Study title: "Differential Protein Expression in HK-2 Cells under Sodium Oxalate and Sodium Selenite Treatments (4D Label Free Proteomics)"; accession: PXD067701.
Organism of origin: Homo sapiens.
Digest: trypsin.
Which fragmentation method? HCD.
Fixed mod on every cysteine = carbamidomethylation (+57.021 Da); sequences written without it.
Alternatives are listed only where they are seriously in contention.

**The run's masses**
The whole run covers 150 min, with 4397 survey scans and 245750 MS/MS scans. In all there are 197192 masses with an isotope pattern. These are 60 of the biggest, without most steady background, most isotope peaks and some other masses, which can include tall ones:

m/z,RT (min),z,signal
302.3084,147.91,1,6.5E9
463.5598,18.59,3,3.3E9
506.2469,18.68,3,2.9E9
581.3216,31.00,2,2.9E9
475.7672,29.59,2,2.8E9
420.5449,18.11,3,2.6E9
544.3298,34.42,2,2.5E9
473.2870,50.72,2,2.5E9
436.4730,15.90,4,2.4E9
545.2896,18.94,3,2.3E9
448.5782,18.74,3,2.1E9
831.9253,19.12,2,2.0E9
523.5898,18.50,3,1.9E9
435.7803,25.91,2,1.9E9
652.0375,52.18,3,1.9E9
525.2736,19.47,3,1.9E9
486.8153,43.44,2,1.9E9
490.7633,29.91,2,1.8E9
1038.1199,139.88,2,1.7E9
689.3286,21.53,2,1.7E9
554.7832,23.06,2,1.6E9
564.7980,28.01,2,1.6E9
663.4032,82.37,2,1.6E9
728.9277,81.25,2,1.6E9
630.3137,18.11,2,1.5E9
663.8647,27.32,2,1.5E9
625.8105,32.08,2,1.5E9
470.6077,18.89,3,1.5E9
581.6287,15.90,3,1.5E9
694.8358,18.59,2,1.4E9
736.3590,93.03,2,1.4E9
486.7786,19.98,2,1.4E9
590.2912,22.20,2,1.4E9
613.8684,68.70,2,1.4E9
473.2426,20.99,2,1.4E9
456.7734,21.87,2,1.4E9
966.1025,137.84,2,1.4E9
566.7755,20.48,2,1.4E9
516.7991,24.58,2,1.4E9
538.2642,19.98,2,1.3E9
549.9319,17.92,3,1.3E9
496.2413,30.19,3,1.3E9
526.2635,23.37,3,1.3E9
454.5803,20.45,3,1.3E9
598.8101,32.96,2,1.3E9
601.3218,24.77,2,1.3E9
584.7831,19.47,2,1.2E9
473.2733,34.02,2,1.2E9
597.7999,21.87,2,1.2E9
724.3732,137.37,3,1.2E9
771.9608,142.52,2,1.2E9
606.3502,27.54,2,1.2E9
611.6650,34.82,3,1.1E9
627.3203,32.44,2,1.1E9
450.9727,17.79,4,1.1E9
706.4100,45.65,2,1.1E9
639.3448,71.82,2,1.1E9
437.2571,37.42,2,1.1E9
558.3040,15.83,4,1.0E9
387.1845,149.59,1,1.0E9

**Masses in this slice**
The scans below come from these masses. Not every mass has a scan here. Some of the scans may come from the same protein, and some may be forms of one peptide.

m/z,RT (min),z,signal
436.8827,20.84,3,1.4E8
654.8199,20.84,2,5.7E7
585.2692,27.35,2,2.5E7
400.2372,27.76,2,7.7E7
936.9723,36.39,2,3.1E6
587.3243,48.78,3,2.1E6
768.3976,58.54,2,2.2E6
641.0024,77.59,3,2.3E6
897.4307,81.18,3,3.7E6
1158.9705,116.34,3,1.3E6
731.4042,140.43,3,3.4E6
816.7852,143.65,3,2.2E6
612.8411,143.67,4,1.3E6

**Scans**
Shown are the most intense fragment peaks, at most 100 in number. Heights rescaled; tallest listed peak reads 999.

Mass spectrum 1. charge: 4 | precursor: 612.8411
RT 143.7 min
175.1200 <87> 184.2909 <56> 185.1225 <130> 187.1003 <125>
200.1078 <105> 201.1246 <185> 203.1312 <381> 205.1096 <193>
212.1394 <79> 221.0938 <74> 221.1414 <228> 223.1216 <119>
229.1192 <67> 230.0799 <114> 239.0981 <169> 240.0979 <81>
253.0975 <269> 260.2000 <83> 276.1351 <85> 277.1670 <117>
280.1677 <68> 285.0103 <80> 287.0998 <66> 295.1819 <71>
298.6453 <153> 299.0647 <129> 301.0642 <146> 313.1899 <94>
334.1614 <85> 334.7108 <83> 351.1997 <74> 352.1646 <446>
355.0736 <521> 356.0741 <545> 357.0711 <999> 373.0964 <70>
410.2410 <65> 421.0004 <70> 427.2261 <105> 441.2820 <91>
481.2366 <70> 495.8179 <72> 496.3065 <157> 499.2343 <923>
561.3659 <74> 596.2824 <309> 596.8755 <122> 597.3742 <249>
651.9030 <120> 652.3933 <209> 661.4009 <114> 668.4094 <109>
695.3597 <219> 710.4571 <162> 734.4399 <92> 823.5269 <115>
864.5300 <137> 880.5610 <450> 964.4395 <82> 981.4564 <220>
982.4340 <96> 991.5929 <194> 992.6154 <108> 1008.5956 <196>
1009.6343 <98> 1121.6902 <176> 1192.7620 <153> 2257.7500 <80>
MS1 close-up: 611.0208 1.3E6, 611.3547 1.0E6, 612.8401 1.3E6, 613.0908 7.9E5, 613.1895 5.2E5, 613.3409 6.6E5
Identified fragments:
- 499.2343: b4+
- 880.5610: y8+
- 352.1646: b3+
- 596.2824: b5+
- 253.0975: b2+
- 597.3742: y5+
- 981.4564: b9+
- 695.3597: b6+
- 652.3933: y12-NH3++
- 991.5929: y9-NH3+
- 201.1246: int SI
- 1121.6902: y10+
- 710.4571: y6+
- 496.3065: y9-NH3++
- 1192.7620: y11+
- 298.6453: b5++
- 596.8755: y11++
- 651.9030: y12-H2O++
- 823.5269: y7+
- 230.0799: int ND
- 313.1899: int QAL
- 734.4399: y13++
- 276.1351: int FQ
- 260.2000: y2+
- 561.3659: y10++
- 495.8179: y9-H2O++
- 287.0998: int NDG
Call: DHVFPVNDGFQALQGIIHSILK
Estimated probability: 99%
Could also be: none close
Source protein: Anthrax toxin receptor 1 (ANTXR1, Q9H6X2)

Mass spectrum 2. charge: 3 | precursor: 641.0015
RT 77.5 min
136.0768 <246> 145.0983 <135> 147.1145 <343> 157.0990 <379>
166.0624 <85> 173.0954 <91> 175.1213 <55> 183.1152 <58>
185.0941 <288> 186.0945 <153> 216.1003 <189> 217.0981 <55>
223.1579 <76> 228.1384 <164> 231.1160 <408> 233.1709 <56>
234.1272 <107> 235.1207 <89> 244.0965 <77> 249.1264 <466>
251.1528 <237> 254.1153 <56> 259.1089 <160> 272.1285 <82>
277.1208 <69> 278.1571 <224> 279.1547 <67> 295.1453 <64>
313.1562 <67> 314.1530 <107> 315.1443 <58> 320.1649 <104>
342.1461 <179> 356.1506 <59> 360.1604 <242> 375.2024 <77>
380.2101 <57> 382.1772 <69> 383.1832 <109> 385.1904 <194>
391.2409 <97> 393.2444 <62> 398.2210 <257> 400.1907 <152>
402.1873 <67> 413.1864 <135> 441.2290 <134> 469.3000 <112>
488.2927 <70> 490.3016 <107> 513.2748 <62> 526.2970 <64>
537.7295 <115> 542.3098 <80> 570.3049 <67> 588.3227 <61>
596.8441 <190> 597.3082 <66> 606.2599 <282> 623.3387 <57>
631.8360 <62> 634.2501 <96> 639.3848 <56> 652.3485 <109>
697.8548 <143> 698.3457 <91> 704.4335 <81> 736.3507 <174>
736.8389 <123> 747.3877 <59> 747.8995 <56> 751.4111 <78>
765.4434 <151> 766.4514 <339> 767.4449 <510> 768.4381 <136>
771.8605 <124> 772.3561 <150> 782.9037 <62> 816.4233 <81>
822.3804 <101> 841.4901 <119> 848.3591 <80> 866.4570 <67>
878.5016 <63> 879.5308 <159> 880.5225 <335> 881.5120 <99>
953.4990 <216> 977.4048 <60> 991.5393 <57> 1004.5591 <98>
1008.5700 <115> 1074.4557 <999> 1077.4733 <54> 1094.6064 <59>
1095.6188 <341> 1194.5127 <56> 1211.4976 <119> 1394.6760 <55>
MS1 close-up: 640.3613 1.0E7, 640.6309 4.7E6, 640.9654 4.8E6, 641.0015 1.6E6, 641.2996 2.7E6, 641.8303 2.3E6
Identified fragments:
- 136.0768: Imm-Y
- 228.1384: b2+
- 697.8548: y12++
- 841.4901: y7+
- 490.3016: y4+
- 1004.5591: y8+
- 704.4335: y6+
- 782.9037: y14++
- 747.3877: y13++
- 1394.6760: y12+
- 175.1213: y1+
Call: LNEAVGAMMYHTITLTR
Estimated probability: 90%
Could also be: none close
Source protein: C-terminal-binding protein 2 (CTBP2, P56545)

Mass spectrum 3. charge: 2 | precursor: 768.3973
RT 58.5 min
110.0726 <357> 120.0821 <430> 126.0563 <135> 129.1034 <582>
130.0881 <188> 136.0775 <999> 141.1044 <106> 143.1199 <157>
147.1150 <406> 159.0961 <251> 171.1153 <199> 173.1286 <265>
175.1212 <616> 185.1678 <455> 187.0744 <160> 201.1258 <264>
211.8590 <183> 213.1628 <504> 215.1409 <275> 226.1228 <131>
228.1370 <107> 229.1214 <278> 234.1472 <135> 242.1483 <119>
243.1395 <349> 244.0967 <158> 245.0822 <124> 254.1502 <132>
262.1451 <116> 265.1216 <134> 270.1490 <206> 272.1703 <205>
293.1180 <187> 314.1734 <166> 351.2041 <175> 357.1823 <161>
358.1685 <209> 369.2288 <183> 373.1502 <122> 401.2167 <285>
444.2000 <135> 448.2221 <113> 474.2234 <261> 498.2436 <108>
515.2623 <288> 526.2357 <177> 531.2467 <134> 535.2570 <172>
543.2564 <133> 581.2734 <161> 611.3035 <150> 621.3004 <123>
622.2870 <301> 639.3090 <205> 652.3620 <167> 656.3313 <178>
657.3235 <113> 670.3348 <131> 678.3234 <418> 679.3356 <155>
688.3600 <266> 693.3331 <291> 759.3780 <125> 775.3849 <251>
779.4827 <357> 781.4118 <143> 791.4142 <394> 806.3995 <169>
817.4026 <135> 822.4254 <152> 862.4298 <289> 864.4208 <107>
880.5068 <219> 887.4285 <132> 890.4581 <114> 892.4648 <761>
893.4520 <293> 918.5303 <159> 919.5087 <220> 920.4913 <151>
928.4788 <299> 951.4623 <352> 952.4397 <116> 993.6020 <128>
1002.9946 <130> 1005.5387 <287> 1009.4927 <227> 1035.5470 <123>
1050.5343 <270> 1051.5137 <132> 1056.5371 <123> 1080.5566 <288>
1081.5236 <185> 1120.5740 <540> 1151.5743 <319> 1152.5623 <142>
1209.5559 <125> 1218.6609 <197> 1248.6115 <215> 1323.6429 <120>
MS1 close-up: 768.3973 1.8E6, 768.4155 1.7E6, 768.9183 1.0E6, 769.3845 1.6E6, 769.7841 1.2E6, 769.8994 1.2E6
Identified fragments:
- 136.0775: Imm-Y
- 892.4648: y7+
- 175.1212: y1+
- 1120.5740: y9+
- 678.3234: y5+
- 791.4142: y6+
- 515.2623: y4+
- 1005.5387: y8+
- 401.2167: y3+
- 1248.6115: y10+
- 270.1490: b3-H2O+
- 357.1823: int LQD
- 531.2467: b5+
- 759.3780: precursor-H2O++
- 498.2436: y4-NH3+
Call: SSLQDLTLYNPER
Estimated probability: 98%
Could also be: none close
Source protein: Insulin-like growth factor 2 mRNA-binding protein 1 (IGF2BP1, Q9NZI8)

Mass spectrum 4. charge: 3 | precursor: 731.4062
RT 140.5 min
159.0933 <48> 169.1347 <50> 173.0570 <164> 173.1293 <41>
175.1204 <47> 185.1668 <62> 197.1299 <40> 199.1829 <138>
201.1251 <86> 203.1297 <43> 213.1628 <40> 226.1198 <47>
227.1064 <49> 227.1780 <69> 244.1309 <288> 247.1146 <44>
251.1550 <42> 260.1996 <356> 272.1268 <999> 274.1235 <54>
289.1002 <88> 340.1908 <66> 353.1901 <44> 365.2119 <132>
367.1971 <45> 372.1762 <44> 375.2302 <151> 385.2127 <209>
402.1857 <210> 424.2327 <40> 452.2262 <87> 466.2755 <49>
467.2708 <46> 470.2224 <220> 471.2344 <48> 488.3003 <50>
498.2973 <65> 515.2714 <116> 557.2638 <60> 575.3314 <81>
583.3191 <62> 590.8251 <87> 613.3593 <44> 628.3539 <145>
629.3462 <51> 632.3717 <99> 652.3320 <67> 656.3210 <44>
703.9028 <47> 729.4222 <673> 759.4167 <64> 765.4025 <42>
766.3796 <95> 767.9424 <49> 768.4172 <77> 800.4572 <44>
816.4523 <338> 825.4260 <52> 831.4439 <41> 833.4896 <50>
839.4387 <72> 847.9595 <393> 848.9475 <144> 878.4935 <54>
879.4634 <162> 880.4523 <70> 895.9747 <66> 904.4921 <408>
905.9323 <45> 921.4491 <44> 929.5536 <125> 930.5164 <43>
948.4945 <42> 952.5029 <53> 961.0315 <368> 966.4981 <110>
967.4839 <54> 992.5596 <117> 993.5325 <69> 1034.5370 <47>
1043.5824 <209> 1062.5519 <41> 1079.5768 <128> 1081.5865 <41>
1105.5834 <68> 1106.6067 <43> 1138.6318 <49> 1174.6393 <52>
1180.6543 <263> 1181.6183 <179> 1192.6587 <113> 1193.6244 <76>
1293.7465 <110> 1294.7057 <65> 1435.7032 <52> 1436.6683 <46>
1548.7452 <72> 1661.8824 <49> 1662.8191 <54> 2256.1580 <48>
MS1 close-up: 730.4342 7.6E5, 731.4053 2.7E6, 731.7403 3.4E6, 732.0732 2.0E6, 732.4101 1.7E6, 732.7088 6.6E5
Identified fragments:
- 272.1268: b3+
- 729.4222: y7+
- 904.4921: y16++
- 847.9595: y15++
- 961.0315: y17++
- 260.1996: y2+
- 816.4523: y8+
- 244.1309: a3+
- 1180.6543: y11+
- 402.1857: int LCQ
- 385.2127: b4+
- 1043.5824: y10+
- 173.0570: b2+
- 375.2302: y3+
- 199.1829: int LL-CO
- 365.2119: y7++
- 929.5536: y9+
- 515.2714: int LLCQ
- 1293.7465: y12+
- 632.3717: y6+
- 289.1002: int CQ
- 452.2262: int HNLS
- 590.8251: y11++
- 201.1251: int LS
- 839.4387: y15-NH3++
- 227.1780: int LL
- 895.9747: y16-NH3++
- 498.2973: b5+
- 759.4167: y14-NH3++
- 185.1668: int VL-CO
- 274.1235: int LC
- 767.9424: y14++
- 703.9028: y13++
- 367.1971: b4-H2O+
- 251.1550: int LH
- 173.1293: int LS-CO
- 213.1628: int VL
Call: DGVLLCQLLHNLSPGSIDLK
Estimated probability: 99%
Could also be: none close
Source protein: Isoform 2 of Guanine nucleotide exchange factor VAV2 (VAV2, P52735-2) (or a close relative)

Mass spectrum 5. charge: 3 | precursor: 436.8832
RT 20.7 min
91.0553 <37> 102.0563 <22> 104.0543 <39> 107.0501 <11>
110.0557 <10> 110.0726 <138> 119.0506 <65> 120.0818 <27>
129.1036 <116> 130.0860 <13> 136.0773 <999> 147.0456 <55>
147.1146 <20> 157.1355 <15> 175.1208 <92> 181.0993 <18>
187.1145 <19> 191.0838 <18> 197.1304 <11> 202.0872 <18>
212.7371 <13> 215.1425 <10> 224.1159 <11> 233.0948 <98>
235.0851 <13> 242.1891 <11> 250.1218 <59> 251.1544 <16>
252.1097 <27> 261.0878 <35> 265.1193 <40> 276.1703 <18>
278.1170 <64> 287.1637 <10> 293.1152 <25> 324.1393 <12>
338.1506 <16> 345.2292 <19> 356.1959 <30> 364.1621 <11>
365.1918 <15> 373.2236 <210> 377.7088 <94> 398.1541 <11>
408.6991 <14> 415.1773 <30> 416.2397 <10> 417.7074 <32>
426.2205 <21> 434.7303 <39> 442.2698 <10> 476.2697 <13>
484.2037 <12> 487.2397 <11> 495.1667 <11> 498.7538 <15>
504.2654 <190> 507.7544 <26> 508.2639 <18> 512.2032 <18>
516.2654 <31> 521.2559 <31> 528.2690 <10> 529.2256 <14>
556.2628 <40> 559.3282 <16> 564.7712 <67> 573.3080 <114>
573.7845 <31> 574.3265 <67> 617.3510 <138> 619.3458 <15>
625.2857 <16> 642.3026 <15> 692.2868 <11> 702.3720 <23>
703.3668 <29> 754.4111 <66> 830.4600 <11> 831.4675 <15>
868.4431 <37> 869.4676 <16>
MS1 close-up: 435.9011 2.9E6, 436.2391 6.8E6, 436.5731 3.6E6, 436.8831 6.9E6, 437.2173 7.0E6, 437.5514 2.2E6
Identified fragments:
- 136.0773: Imm-Y
- 373.2236: y3+
- 504.2654: y4+
- 110.0726: Imm-H
- 617.3510: y5+
- 377.7088: y6++
- 175.1208: y1+
- 564.7712: y9-NH3++
- 754.4111: y6+
- 278.1170: b2+
- 250.1218: a2+
- 434.7303: y7++
- 104.0543: Imm-M
- 261.0878: b2-NH3+
- 516.2654: y8++
- 415.1773: int YNH
- 356.1959: y3-NH3+
- 252.1097: int NH
- 507.7544: y8-NH3++
- 426.2205: y7-NH3++
- 187.1145: y3++
- 276.1703: y2+
- 251.1544: int HL
- 487.2397: y4-NH3+
- 224.1159: int NH-CO
- 692.2868: b5+
Call: YNYNHLMPTR
Estimated probability: 99%
Could also be: none close
Source protein: Large ribosomal subunit protein eL27 (RPL27, P61353)

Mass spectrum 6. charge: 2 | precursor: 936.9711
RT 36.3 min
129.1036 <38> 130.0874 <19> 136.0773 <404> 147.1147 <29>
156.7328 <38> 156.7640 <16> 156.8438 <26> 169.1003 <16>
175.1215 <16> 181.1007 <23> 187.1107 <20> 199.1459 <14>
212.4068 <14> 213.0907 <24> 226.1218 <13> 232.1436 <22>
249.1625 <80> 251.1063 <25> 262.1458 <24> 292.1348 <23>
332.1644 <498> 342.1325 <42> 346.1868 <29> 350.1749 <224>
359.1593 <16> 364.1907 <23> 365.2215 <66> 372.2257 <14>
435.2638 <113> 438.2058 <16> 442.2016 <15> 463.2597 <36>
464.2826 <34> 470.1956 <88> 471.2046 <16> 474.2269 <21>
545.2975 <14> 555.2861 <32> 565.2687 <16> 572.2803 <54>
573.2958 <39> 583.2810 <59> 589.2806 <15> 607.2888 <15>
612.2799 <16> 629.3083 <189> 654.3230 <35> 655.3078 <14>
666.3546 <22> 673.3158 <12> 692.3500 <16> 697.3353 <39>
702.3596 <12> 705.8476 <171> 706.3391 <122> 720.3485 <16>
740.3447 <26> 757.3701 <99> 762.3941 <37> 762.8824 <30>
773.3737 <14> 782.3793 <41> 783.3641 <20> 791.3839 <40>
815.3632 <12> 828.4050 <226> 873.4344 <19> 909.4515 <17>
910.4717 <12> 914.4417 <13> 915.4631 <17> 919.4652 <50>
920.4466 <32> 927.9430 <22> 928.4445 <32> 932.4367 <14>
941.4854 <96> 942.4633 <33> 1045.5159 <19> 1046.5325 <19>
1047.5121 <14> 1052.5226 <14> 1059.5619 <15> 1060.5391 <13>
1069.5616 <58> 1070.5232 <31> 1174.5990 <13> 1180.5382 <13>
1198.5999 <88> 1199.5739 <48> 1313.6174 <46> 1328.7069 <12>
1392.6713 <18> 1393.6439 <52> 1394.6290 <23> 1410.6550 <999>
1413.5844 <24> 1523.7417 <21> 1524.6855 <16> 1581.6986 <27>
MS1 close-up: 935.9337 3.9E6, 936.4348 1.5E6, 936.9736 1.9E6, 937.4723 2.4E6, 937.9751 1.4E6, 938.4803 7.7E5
Identified fragments:
- 1410.6550: y13+
- 332.1644: b3-H2O+
- 136.0773: Imm-Y
- 828.4050: y8+
- 350.1749: b3+
- 629.3083: y6+
- 705.8476: y13++
- 435.2638: a4+
- 757.3701: y7+
- 941.4854: y9+
- 1198.5999: y11+
- 470.1956: int PDEQ
- 583.2810: int PDEQI
- 1069.5616: y10+
- 572.2803: y5+
- 1393.6439: y13-NH3+
- 1313.6174: y12+
- 342.1325: int PDE
- 697.3353: y13-NH3++
- 762.3941: y14++
- 463.2597: b4+
- 928.4445: precursor-NH3++
- 346.1868: y3+
- 740.3447: y7-NH3+
- 251.1063: int SY
- 213.0907: int PD
- 364.1907: int SYI
- 232.1436: y2+
- 927.9430: precursor-H2O++
- 1523.7417: y14+
- 187.1107: b2+
- 1045.5159: b9+
- 1392.6713: y13-H2O+
- 169.1003: b2-H2O+
- 612.2799: y6-NH3+
- 175.1215: y1+
- 1052.5226: y10-NH3+
- 932.4367: b8+
- 914.4417: b8-H2O+
Call: VSYIPDEQIAQGPENGR
Estimated probability: 99%
Could also be: none close
Source protein: Insulin-like growth factor 2 mRNA-binding protein 1 (IGF2BP1, Q9NZI8)

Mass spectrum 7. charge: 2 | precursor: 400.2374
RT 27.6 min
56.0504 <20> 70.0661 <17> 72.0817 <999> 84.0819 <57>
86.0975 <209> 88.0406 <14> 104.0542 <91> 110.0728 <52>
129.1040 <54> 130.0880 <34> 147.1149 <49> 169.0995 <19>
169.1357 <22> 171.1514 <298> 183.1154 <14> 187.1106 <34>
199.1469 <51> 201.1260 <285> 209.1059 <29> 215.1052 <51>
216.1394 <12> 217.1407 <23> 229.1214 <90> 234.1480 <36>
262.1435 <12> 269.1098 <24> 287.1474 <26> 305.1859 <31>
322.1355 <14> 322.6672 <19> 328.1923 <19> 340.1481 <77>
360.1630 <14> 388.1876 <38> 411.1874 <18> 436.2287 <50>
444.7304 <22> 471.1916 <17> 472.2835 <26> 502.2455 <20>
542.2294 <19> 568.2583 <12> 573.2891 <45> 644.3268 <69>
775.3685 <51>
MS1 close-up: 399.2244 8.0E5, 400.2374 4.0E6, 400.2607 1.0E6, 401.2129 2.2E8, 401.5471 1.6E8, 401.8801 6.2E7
Identified fragments: no assignments
Call: not identified

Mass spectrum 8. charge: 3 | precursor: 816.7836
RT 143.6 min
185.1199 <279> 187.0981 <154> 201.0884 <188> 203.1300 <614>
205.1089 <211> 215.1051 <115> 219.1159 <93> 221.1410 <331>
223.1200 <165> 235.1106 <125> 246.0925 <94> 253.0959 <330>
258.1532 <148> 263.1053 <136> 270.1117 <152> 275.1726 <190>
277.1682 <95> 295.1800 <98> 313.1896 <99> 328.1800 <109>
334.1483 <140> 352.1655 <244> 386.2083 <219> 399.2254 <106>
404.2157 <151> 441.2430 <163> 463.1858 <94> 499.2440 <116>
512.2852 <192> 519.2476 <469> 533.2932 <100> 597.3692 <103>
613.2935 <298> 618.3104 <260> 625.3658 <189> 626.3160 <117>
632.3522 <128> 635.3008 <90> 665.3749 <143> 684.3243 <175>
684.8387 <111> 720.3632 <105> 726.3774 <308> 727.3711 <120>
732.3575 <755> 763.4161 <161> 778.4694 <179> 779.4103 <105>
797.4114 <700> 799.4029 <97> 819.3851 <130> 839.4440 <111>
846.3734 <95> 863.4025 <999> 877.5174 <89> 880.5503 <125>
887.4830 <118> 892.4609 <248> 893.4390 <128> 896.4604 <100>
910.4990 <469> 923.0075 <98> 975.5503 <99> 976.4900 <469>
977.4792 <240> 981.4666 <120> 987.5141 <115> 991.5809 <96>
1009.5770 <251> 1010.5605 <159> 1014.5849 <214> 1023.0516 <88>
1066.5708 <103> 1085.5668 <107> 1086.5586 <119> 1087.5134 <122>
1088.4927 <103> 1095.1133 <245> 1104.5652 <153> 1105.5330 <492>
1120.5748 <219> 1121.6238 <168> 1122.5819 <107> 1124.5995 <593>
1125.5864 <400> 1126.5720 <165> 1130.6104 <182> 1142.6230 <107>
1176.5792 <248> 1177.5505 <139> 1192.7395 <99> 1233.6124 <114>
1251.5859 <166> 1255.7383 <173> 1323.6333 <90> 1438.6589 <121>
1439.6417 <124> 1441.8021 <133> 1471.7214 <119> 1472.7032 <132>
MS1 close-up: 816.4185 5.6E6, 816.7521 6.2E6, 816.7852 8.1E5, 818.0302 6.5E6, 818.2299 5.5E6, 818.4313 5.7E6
The same neutral mass as scan 1, in a different charge state and at about the same time. The peaks in common include scan 1's b2+, b3+, y5+, y8+ and y11+.
Identified fragments:
- 253.0959: b2+
- 352.1655: b3+
- 334.1483: b3-H2O+
- 880.5503: y8+
- 1086.5586: b20-NH3++
- 597.3692: y5+
- 1192.7395: y11+
- 975.5503: y18++
- 991.5809: y9-NH3+
Call: DHVFPVNDGFQALQGIIHSILK
Estimated probability: 90%
Could also be: none close
Source protein: Anthrax toxin receptor 1 (ANTXR1, Q9H6X2)

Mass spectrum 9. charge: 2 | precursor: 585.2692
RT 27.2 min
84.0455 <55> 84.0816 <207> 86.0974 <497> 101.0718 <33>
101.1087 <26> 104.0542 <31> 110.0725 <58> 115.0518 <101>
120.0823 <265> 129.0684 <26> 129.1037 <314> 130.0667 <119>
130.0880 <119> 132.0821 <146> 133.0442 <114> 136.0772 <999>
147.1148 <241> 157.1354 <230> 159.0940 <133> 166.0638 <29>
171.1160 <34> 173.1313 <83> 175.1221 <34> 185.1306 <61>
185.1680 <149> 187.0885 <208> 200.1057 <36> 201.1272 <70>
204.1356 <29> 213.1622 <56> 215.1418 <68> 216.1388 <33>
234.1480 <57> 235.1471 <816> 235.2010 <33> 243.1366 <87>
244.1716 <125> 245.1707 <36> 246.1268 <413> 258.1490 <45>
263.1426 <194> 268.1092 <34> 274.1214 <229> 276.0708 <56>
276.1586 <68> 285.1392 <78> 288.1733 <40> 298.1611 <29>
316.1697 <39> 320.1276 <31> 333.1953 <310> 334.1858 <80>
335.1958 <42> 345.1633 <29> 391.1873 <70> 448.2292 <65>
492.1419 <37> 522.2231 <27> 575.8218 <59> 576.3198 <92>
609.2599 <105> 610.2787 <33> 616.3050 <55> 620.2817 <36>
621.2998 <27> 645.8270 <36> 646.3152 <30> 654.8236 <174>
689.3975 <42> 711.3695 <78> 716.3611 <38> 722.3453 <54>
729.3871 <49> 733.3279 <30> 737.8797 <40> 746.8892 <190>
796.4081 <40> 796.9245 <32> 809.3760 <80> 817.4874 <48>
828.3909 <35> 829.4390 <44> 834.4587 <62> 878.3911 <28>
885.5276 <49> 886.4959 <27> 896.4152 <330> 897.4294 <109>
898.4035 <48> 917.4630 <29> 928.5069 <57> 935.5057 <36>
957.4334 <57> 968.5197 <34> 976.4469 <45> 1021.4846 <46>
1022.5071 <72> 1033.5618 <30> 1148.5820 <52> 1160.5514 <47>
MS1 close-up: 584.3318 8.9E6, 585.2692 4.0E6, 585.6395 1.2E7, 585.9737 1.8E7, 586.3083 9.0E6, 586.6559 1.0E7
Identified fragments:
- 86.0974: Imm-L/I
- 246.1268: a2+
- 896.4152: y8+
- 129.1037: y1-H2O+
- 147.1148: y1+
- 274.1214: b2+
- 84.0816: Imm-K-NH3
- 159.0940: Imm-W
- 130.0880: y1-NH3+
- 609.2599: y5+
- 809.3760: y7+
- 391.1873: y3+
- 276.1586: y2+
- 84.0455: Imm-E-H2O
- 722.3453: y6+
- 258.1490: y2-H2O+
- 104.0542: Imm-M
- 878.3911: y8-H2O+
- 522.2231: y4+
- 101.1087: Imm-K
Call: SWSSLSMDEK
Estimated probability: 99%
Could also be: none close
Source protein: Cytochrome c oxidase subunit 4 isoform 1, mitochondrial (COX4I1, P13073)

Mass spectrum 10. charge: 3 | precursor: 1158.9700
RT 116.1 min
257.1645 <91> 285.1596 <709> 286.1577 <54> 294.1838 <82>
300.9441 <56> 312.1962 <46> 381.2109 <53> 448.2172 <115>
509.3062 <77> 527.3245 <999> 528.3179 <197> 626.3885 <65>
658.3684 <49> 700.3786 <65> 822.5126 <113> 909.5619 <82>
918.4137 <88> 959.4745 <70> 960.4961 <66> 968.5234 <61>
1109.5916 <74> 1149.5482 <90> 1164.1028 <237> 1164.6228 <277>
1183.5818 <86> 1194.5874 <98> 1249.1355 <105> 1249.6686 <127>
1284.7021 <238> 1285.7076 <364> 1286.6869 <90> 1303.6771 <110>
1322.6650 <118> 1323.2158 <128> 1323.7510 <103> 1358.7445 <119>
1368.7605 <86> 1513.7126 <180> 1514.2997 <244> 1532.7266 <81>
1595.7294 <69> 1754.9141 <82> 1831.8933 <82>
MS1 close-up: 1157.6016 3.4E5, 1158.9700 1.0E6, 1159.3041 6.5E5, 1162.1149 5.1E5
Identified fragments:
- 527.3245: y5+
- 285.1596: b3+
- 1164.6228: y21++
- 1514.2997: y28++
- 1323.2158: y24++
- 1249.6686: y23++
- 1358.7445: y25++
- 448.2172: b4+
- 822.5126: y8+
- 257.1645: a3+
- 1183.5818: b21++
- 294.1838: int VPP
- 1754.9141: b16+
- 909.5619: y9+
- 509.3062: y5-H2O+
- 960.4961: b9-NH3+
- 626.3885: y6+
- 658.3684: b6+
- 312.1962: int PLT
Call: NGIYPLTAFGLPRPQ[Deamidated]QPQQEEVTSPVVPPSVK
Estimated probability: 40%
Could also be: NGIYPLTAFGLPRPQQ[Deamidated]PQQEEVTSPVVPPSVK (confidence 30%); NGIYPLTAFGLPRPQQPQ[Deamidated]QEEVTSPVVPPSVK (confidence 10%); NGIYPLTAFGLPRPQQPQQ[Deamidated]EEVTSPVVPPSVK (confidence 5%); other (confidence 15%)
Localization is not certain.
Source protein: Nuclear receptor-binding protein (NRBP1, Q9UHY1)

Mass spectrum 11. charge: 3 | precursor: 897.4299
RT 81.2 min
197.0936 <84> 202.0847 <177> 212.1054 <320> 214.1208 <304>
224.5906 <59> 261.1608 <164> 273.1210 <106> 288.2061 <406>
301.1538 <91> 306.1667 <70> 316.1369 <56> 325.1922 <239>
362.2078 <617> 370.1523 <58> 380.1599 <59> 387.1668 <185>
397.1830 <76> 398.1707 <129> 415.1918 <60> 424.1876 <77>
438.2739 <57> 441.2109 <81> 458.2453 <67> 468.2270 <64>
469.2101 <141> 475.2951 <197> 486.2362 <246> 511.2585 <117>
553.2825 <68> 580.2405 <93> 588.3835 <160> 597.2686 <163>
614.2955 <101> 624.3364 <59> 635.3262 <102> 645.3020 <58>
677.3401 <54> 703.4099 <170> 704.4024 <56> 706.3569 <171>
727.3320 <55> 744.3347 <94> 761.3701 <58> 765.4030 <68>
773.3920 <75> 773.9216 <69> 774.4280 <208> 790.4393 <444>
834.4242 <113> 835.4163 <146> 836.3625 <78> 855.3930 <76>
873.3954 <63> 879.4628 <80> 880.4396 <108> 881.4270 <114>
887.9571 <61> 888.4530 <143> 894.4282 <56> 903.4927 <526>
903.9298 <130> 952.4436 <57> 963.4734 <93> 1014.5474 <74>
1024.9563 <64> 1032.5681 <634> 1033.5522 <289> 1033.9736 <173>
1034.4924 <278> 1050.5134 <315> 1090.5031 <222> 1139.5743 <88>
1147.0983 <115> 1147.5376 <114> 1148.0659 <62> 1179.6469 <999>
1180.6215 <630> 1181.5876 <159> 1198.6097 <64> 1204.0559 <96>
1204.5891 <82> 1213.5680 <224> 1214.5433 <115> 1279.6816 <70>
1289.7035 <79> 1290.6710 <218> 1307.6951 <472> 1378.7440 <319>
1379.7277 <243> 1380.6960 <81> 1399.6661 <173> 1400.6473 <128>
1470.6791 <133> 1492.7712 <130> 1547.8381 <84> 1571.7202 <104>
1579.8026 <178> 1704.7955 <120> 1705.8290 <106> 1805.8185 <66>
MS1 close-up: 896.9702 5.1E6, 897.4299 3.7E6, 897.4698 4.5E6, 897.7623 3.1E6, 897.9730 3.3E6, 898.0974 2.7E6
Identified fragments:
- 1050.5134: y9+
- 1213.5680: y10+
- 1090.5031: y18++
- 1399.6661: y11+
- 1033.9736: y17++
- 706.3569: y6+
- 1470.6791: y12+
- 398.1707: b4+
- 511.2585: b5+
- 834.4242: y7+
- 1571.7202: y13+
- 635.3262: y5+
- 1204.0559: y20++
- 963.4734: y8+
- 855.3930: b15-H2O++
- 306.1667: y2+
- 1805.8185: y15+
- 1024.9563: y17-H2O++
- 624.3364: b6+
- 380.1599: b4-H2O+
- 894.4282: y15-H2O++
- 727.3320: y12-NH3++
Call: DAPNLICTPHTAWYSEQASLEMR
Estimated probability: 90%
Could also be: none close
Source protein: C-terminal-binding protein 2 (CTBP2, P56545)

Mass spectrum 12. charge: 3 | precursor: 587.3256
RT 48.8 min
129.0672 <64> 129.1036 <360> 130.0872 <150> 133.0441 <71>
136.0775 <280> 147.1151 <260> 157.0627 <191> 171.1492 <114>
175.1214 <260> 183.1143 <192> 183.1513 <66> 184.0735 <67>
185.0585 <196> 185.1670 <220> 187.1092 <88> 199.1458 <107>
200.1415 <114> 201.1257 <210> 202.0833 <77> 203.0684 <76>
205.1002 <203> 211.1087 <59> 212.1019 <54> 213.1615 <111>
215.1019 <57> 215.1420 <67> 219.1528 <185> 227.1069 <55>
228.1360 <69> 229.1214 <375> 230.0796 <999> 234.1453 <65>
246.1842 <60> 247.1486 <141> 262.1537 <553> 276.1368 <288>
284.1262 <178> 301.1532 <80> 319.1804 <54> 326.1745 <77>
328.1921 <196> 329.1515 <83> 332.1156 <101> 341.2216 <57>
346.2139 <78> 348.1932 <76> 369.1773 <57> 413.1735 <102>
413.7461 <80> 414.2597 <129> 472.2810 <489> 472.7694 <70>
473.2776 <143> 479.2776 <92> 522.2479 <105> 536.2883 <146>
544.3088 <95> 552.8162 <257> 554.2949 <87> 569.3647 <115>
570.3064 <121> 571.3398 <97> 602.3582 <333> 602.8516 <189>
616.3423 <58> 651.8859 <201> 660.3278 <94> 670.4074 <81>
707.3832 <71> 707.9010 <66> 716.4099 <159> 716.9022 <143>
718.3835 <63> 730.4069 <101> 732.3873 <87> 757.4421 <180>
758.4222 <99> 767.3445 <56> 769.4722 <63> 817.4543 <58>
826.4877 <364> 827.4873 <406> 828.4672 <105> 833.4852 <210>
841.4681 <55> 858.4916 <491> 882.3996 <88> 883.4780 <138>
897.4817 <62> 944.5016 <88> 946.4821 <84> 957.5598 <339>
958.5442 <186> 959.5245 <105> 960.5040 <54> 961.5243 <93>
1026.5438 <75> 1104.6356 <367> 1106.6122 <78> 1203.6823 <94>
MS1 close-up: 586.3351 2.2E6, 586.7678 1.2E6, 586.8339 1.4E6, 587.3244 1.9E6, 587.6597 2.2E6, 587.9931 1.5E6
Identified fragments: no assignments
Call: none found

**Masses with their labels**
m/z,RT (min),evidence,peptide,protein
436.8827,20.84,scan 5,YNYNHLMPTR,RPL27
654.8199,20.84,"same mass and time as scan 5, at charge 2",YNYNHLMPTR,RPL27
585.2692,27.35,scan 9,SWSSLSMDEK,COX4I1
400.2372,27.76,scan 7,unlabelled,-
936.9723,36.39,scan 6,VSYIPDEQIAQGPENGR,IGF2BP1
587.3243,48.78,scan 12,unlabelled,-
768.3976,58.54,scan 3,SSLQDLTLYNPER,IGF2BP1
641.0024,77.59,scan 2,LNEAVGAMMYHTITLTR,CTBP2
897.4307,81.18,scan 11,DAPNLICTPHTAWYSEQASLEMR,CTBP2
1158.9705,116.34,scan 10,NGIYPLTAFGLPRPQ[Deamidated]QPQQEEVTSPVVPPSVK (site uncertain),NRBP1
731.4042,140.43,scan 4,DGVLLCQLLHNLSPGSIDLK,VAV2 (or a close relative)
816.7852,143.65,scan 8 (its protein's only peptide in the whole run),DHVFPVNDGFQALQGIIHSILK,ANTXR1 (rests on one peptide)
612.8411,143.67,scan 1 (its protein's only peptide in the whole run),DHVFPVNDGFQALQGIIHSILK,ANTXR1 (rests on one peptide)

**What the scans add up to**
- Scans 2 and 11: 2 peptides of C-terminal-binding protein 2 (CTBP2, P56545). These scans cover residues 73-89 and 312-334 of its 445 residues.
- Scans 3 and 6: 2 peptides of Insulin-like growth factor 2 mRNA-binding protein 1 (IGF2BP1, Q9NZI8). These scans cover residues 151-167 and 313-325 of its 577 residues.